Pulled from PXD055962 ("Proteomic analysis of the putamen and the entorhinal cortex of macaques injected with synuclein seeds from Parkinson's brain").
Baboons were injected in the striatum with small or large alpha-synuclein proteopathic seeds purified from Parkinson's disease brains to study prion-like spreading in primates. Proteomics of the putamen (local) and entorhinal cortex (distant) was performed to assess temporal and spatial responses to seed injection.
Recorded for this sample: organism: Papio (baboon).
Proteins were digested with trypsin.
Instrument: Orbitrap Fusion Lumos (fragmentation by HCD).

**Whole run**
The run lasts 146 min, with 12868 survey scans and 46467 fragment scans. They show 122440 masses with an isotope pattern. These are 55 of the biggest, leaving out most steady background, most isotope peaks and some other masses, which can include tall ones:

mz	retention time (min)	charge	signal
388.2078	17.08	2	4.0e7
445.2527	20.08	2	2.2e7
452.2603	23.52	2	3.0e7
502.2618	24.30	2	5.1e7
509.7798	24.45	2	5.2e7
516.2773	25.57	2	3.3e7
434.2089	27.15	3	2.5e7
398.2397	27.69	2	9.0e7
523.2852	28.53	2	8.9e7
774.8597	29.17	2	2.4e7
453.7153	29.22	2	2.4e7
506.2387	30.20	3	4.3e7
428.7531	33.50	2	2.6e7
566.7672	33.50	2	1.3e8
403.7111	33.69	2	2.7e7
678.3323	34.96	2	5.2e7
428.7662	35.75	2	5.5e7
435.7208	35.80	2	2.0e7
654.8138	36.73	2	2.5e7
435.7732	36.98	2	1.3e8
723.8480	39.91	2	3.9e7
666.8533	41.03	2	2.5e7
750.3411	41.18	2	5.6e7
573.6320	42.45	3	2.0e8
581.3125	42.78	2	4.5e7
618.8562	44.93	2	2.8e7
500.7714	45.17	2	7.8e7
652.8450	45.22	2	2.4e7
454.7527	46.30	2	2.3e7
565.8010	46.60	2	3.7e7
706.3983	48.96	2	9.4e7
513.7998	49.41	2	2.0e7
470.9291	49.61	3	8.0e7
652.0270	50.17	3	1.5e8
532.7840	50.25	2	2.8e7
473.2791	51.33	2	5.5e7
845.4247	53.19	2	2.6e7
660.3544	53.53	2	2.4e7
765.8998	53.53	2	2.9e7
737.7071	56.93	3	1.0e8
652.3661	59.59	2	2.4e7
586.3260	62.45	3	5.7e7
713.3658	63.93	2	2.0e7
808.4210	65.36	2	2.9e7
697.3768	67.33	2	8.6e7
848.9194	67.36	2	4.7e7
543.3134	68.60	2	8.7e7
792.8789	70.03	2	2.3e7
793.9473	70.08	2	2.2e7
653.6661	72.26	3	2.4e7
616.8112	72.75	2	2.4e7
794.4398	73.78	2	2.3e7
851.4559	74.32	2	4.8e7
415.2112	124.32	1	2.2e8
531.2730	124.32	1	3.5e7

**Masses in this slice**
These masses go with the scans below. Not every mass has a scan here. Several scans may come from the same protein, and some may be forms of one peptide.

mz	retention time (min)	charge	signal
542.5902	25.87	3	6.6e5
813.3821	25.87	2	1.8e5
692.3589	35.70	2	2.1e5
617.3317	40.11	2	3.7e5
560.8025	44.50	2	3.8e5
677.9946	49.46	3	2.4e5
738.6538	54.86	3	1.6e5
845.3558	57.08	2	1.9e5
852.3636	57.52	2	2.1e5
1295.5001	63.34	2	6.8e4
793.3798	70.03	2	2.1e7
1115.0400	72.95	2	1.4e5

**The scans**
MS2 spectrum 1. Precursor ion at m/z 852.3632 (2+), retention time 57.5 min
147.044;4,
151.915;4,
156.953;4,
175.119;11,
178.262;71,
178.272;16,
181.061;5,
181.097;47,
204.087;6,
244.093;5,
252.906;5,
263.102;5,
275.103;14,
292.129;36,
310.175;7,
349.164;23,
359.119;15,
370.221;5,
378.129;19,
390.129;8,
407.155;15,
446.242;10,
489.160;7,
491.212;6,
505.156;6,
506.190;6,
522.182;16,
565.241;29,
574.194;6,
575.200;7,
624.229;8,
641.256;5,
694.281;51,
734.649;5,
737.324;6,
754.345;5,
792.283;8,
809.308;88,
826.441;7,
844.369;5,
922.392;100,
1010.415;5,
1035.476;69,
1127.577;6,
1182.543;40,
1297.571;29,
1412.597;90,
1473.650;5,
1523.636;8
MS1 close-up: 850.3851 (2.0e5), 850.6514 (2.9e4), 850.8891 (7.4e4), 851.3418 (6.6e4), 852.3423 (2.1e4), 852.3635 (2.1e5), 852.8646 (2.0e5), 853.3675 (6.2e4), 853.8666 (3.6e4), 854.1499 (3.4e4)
Rank 1: YQDDFLLDESEC[Propionamide]R (probable, 90%)
Peak assignments:
- y1, 175.119
- y2, 349.164
- y4, 565.241
- y5, 694.281
- y6, 809.308
- y7, 922.392
- y8, 1035.476
- y9, 1182.543
- y10, 1297.571
- y11, 1412.597
- b2, 292.129
- b3, 407.155
- b4, 522.182
- y6-NH3, 792.283
- y12-NH3, 1523.636
- b2-NH3, 275.103
- b3-NH3, 390.129
- b4-NH3, 505.156
- internal QD, 244.093
- internal DF, 263.102
- internal QDD, 359.119
- internal DDF, 378.129
- internal DDFL, 491.212
- internal QDDF, 506.190

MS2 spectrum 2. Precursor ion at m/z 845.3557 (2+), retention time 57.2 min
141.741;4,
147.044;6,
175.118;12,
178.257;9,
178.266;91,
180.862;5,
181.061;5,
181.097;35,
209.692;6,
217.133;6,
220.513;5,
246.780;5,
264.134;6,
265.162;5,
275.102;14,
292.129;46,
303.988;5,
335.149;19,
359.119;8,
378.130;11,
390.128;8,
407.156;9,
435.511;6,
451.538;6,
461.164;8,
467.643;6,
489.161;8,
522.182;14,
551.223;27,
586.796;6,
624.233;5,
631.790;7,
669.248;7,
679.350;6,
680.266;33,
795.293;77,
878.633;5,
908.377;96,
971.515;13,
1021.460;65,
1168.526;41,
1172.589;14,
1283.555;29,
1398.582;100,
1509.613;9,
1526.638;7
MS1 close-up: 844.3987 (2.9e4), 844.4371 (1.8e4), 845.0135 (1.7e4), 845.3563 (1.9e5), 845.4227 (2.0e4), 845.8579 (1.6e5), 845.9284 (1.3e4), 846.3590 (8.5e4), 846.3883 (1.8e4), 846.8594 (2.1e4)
Relative to scan 1, the neutral mass is about 14.02 Da lighter. Recurring here: that scan's b2, b3, b4 and y1. Shifted by that mass: scan 1's y2 to 335.149, y4 to 551.223, y5 to 680.266, y6 to 795.293, y7 to 908.377.
Rank 1: YQDDFLLDESEC[Carbamidomethyl]R (secure, 99%)
Peak assignments:
- y1, 175.118
- y2, 335.149
- y4, 551.223
- y5, 680.266
- y6, 795.293
- y7, 908.377
- y8, 1021.460
- y9, 1168.526
- y10, 1283.555
- y11, 1398.582
- y12, 1526.638
- b2, 292.129
- b3, 407.156
- b4, 522.182
- b5, 669.248
- y12-NH3, 1509.613
- b2-NH3, 275.102
- b3-NH3, 390.128
- a2, 264.134
- internal QDD, 359.119
- internal DDF, 378.130

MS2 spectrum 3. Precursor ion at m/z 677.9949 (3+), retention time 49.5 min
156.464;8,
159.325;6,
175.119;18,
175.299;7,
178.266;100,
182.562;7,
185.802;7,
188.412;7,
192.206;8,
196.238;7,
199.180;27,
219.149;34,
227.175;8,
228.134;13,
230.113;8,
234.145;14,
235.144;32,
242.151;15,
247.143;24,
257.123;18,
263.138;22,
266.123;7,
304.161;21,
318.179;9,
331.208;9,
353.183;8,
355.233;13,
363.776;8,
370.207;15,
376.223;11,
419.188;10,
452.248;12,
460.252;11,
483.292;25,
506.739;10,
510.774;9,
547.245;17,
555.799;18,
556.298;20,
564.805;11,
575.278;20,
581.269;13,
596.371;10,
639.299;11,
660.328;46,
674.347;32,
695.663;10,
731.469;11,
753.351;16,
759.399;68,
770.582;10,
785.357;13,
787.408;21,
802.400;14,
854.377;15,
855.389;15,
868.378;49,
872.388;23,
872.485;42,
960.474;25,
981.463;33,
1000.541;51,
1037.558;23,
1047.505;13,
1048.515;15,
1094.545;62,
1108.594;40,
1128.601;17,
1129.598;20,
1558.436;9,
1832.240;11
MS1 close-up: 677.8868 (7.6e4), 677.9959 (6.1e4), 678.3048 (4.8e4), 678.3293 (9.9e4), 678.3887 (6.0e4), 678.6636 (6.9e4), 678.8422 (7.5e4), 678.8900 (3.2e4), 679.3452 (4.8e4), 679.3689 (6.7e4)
Rank 1: NLHQ[Deamidated]SGFSLSGTQVDEGVR (uncertain, 60%) / N[Deamidated]LHQSGFSLSGTQVDEGVR (outside chance, 35%)
The fragments leave the site open.
Peak assignments (top candidate):
- y1, 175.119
- y3, 331.208
- y4, 460.252
- y5, 575.278
- y6, 674.347
- y7, 802.400
- y9, 960.474
- y10, 1047.505
- b2, 228.134
- b5, 581.269
- b7, 785.357
- b8, 872.388
- b8-H2O, 854.377
- y10 isotope, 1048.515

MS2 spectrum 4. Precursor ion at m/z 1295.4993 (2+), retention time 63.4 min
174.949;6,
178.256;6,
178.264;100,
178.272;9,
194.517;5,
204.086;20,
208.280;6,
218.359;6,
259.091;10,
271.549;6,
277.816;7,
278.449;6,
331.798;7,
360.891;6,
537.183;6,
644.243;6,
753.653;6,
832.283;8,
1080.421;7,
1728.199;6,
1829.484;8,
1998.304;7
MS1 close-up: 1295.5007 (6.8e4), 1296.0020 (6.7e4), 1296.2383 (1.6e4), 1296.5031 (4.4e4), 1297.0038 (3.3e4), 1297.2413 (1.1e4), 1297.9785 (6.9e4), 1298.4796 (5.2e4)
Rank 1: unknown

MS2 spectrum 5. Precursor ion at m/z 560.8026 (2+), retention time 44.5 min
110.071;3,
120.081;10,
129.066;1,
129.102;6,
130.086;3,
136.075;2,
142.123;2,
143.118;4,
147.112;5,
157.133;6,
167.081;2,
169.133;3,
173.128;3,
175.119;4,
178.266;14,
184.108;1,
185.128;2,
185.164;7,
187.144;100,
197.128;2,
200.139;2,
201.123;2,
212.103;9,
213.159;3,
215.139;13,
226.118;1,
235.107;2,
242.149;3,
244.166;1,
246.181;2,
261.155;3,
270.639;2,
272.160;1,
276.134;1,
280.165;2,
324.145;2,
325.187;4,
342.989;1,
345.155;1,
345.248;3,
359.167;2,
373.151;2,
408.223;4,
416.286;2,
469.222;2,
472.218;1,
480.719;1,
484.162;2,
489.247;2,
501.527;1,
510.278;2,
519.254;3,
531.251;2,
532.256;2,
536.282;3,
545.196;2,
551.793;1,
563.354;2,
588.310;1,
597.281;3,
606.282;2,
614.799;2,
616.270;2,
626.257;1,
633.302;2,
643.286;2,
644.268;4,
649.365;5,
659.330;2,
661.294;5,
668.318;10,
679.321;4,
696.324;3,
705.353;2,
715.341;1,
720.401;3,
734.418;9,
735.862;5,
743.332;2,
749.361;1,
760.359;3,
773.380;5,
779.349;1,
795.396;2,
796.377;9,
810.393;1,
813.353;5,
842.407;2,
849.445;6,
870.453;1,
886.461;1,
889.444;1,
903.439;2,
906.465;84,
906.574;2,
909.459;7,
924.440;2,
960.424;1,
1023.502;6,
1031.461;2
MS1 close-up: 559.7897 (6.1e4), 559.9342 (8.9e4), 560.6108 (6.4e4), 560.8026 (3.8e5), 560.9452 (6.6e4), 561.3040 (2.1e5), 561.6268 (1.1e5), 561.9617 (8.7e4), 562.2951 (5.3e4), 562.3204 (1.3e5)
Rank 1: TIGDGNFAVVK (secure, 99%)
Peak assignments:
- y1, 147.112
- y2, 246.181
- y3, 345.248
- y4, 416.286
- y5, 563.354
- y7, 734.418
- y8, 849.445
- y9, 906.465
- y10++, 510.278
- b2, 215.139
- b3, 272.160
- y1-H2O, 129.102
- y1-NH3, 130.086
- y9-NH3, 889.444
- b2-H2O, 197.128
- a2, 187.144
- a3, 244.166
- prec-H2O++, 551.793
- immonium F, 120.081

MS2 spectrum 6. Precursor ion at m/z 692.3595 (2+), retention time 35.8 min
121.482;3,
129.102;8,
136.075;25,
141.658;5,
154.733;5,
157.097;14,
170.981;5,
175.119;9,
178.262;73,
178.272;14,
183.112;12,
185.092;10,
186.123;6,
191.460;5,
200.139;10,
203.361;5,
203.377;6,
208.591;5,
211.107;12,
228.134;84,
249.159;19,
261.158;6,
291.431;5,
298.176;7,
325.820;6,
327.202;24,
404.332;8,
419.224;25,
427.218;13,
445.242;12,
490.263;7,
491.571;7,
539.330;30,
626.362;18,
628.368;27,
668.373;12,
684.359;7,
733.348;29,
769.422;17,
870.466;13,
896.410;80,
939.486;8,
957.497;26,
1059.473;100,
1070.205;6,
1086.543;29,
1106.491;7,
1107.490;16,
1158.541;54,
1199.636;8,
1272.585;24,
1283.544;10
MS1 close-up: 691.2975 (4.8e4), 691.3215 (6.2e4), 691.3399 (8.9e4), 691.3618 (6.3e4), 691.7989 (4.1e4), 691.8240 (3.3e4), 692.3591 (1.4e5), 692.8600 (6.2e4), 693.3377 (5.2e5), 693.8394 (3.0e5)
Rank 1: SPIESTTEPPAVR (secure, 99%)
Peak assignments:
- y1, 175.119
- y5, 539.330
- y6, 668.373
- y7, 769.422
- y8, 870.466
- y9, 957.497
- y10, 1086.543
- y11, 1199.636
- b2, 185.092
- b3, 298.176
- b4, 427.218
- y9-H2O, 939.486
- a2, 157.097

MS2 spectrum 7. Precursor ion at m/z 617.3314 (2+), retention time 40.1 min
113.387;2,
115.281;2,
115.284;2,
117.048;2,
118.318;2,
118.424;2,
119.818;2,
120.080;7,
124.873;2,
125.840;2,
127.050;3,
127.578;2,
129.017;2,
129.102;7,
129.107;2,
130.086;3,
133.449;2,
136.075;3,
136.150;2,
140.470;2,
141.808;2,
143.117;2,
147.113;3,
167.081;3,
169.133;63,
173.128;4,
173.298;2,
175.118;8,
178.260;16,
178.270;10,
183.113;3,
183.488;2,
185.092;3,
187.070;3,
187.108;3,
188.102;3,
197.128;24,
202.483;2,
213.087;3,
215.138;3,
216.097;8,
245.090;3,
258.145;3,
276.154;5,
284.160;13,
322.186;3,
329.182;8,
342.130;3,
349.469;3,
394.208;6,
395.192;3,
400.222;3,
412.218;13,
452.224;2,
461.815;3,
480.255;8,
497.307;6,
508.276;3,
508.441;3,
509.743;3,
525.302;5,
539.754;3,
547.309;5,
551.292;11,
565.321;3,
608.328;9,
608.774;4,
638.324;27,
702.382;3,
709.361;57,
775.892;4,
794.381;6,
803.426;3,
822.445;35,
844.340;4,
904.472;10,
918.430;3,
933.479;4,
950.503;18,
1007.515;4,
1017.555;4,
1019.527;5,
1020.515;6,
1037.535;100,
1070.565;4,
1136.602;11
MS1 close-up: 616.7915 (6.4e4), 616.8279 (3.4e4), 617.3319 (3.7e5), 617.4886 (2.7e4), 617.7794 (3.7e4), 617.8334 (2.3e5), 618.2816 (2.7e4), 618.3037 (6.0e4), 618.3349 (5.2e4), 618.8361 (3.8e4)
Rank 1: PVSQLASAGTFR (secure, 99%)
Peak assignments:
- y1, 175.118
- y2, 322.186
- y4, 480.255
- y5, 551.292
- y6, 638.324
- y7, 709.361
- y8, 822.445
- y9, 950.503
- y10, 1037.535
- y11, 1136.602
- b2, 197.128
- b3, 284.160
- b4, 412.218
- b5, 525.302
- y9-NH3, 933.479
- y10-H2O, 1019.527
- y10-NH3, 1020.515
- b4-H2O, 394.208
- b4-NH3, 395.192
- b5-NH3, 508.276
- a2, 169.133
- a5, 497.307
- prec-H2O++, 608.328
- internal VS, 187.108
- internal SQ-CO, 188.102
- internal SQ, 216.097
- internal SQL, 329.182
- immonium F, 120.080

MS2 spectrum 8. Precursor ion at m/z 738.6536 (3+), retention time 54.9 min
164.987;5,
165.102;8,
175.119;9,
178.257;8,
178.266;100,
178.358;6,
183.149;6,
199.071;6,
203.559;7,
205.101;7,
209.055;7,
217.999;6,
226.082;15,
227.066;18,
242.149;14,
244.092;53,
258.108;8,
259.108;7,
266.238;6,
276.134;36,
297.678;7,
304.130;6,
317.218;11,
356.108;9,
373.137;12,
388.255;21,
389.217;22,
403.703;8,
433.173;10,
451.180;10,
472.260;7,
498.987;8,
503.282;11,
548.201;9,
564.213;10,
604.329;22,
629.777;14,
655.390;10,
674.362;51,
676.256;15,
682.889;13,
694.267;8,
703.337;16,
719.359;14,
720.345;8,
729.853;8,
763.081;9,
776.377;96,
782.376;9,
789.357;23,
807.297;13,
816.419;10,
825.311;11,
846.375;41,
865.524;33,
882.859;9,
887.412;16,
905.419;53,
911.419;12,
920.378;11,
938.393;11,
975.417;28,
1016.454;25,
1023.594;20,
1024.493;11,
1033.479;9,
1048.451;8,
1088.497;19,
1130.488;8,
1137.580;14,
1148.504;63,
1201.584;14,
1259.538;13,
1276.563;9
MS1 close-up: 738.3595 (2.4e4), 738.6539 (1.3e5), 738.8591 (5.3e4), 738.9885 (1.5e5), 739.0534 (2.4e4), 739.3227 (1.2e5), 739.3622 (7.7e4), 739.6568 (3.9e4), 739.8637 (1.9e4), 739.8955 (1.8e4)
Rank 1: DQEGYTMLQDQEGDTDAGLK (secure, 99%)
Peak assignments:
- y3, 317.218
- y4, 388.255
- y5, 503.282
- y6, 604.329
- y7, 719.359
- y8, 776.377
- y9, 905.419
- y10, 1033.479
- y11, 1148.504
- y12, 1276.563
- b2, 244.092
- b3, 373.137
- b6, 694.267
- b7, 825.311
- b8, 938.393
- y9-H2O, 887.412
- y10-NH3, 1016.454
- y11-H2O, 1130.488
- y12-NH3, 1259.538
- y12-H2O++, 629.777
- b2-H2O, 226.082
- b2-NH3, 227.066
- b3-NH3, 356.108
- b6-H2O, 676.256
- b7-H2O, 807.297
- b8-H2O, 920.378
- internal LQ, 242.149
- internal QE, 258.108
- internal EGYT, 451.180

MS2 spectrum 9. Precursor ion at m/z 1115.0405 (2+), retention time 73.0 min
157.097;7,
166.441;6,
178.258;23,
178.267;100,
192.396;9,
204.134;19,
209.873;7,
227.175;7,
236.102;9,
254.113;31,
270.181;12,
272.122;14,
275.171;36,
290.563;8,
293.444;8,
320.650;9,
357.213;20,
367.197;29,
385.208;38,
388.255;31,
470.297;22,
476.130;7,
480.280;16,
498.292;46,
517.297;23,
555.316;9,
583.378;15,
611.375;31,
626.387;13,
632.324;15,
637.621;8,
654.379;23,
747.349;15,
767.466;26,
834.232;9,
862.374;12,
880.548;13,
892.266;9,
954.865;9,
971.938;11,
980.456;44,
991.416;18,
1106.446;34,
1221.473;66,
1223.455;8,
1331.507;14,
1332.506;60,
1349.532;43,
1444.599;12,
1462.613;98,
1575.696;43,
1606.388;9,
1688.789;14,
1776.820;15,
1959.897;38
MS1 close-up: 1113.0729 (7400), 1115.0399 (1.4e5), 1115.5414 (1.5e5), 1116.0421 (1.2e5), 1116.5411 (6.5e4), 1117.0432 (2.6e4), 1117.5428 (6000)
Rank 1: GVIPSSLLLQDDEDDDELAGK (favoured, 75%) / another sequence or form (outside chance, 25%)
Peak assignments:
- y2, 204.134
- y3, 275.171
- y4, 388.255
- y5, 517.297
- y6, 632.324
- y7, 747.349
- y8, 862.374
- y9, 991.416
- y10, 1106.446
- y11, 1221.473
- y12, 1349.532
- y13, 1462.613
- y14, 1575.696
- y15, 1688.789
- y18, 1959.897
- y18++, 980.456
- b2, 157.097
- b3, 270.181
- b7, 654.379
- b8, 767.466
- b9, 880.548
- y12-NH3, 1332.506
- y13-H2O, 1444.599
- y18-NH3++, 971.938
- a7, 626.387
- internal LL, 227.175
- internal PSS-H2O, 254.113
- internal PSS, 272.122
- internal IPSS, 385.208
- internal PSSLL, 498.292
- internal PSSLLL, 611.375

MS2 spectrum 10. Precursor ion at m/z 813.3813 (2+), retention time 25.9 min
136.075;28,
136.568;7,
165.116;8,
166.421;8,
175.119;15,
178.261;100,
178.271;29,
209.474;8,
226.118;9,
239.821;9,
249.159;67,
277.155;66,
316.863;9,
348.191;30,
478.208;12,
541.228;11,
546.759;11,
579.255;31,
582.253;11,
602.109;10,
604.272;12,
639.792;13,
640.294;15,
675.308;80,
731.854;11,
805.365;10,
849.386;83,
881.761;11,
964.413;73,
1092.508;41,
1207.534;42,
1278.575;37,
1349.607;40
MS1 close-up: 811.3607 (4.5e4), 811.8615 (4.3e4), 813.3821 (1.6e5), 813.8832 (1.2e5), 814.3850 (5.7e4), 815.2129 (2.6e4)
Rank 1: YLAADKDGNVTC[Carbamidomethyl]E[Methyl]R (probable, 90%)
Peak assignments:
- y1, 175.119
- y3, 478.208
- y4, 579.255
- y7, 849.386
- y8, 964.413
- y9, 1092.508
- y9++, 546.759
- y10, 1207.534
- y10++, 604.272
- y11, 1278.575
- y11++, 639.792
- y12, 1349.607
- y12++, 675.308
- y13++, 731.854
- b2, 277.155
- b3, 348.191
- a2, 249.159
- immonium Y, 136.075
- y11++ isotope, 640.294

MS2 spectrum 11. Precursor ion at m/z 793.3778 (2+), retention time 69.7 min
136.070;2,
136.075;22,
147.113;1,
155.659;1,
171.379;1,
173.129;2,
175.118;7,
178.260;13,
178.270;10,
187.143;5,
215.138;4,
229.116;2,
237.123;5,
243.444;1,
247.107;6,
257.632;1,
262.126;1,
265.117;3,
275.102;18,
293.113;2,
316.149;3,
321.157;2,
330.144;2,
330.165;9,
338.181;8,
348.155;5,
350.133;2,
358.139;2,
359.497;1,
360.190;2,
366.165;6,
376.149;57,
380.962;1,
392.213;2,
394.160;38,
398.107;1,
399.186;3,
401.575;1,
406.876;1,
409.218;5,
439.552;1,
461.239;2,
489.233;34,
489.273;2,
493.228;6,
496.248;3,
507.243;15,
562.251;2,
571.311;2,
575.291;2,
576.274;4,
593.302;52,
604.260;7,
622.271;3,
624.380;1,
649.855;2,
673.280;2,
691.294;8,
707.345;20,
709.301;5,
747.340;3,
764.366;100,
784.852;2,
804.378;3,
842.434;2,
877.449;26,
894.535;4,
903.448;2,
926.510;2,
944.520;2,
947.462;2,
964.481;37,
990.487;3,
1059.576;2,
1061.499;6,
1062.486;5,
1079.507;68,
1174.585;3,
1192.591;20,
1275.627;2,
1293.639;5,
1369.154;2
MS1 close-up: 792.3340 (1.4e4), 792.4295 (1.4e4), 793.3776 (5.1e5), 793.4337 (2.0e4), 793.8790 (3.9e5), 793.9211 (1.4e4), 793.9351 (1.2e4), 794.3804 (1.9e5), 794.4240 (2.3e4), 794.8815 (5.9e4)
Rank 1: [Acetyl]-SYTLDSLGNPSAYR (secure, 99%)
Peak assignments:
- y1, 175.118
- y2, 338.181
- y3, 409.218
- y4, 496.248
- y5, 593.302
- y6, 707.345
- y7, 764.366
- y8, 877.449
- y9, 964.481
- y10, 1079.507
- y11, 1192.591
- y12, 1293.639
- b2, 293.113
- b3, 394.160
- b4, 507.243
- b5, 622.271
- b6, 709.301
- y2-NH3, 321.157
- y5-H2O, 575.291
- y5-NH3, 576.274
- y7-NH3, 747.340
- y9-NH3, 947.462
- y10-H2O, 1061.499
- y10-NH3, 1062.486
- y11-H2O, 1174.585
- y12-H2O, 1275.627
- b2-H2O, 275.102
- b3-H2O, 376.149
- b4-H2O, 489.233
- b5-H2O, 604.260
- b6-H2O, 691.294
- b7-H2O, 804.378
- a2, 265.117
- a3, 366.165
- internal TL-CO, 187.143
- internal TL, 215.138
- internal LD, 229.116
- internal LDS, 316.149
- internal TLD, 330.165
- internal YTLD, 493.228
- immonium Y, 136.075

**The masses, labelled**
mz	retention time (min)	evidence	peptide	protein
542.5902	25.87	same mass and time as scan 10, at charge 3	YLAADKDGNVTC[Carbamidomethyl]E[Methyl]R	FSCN1
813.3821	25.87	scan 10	YLAADKDGNVTC[Carbamidomethyl]E[Methyl]R	FSCN1
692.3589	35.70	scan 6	SPIESTTEPPAVR	SEC24C
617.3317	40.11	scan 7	PVSQLASAGTFR	SYNPR
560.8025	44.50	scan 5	TIGDGNFAVVK	DCLK1
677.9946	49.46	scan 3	NLHQ[Deamidated]SGFSLSGTQVDEGVR (site uncertain)	DPYSL3
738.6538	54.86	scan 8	DQEGYTMLQDQEGDTDAGLK	MAPT
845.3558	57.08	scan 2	YQDDFLLDESEC[Carbamidomethyl]R	DCLK1
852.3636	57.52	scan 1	YQDDFLLDESEC[Propionamide]R	DCLK1
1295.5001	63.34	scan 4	not assigned	-
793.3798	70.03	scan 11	[Acetyl]-SYTLDSLGNPSAYR	NEFM
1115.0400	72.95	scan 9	GVIPSSLLLQDDEDDDELAGK (uncertain)	-

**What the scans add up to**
- Scans 1, 2 and 5: 2 peptides of Serine/threonine-protein kinase DCLK1 (DCLK1, A0A2I3MD97, Papio anubis). These scans cover residues 265-277 and 395-405 of its 740 residues.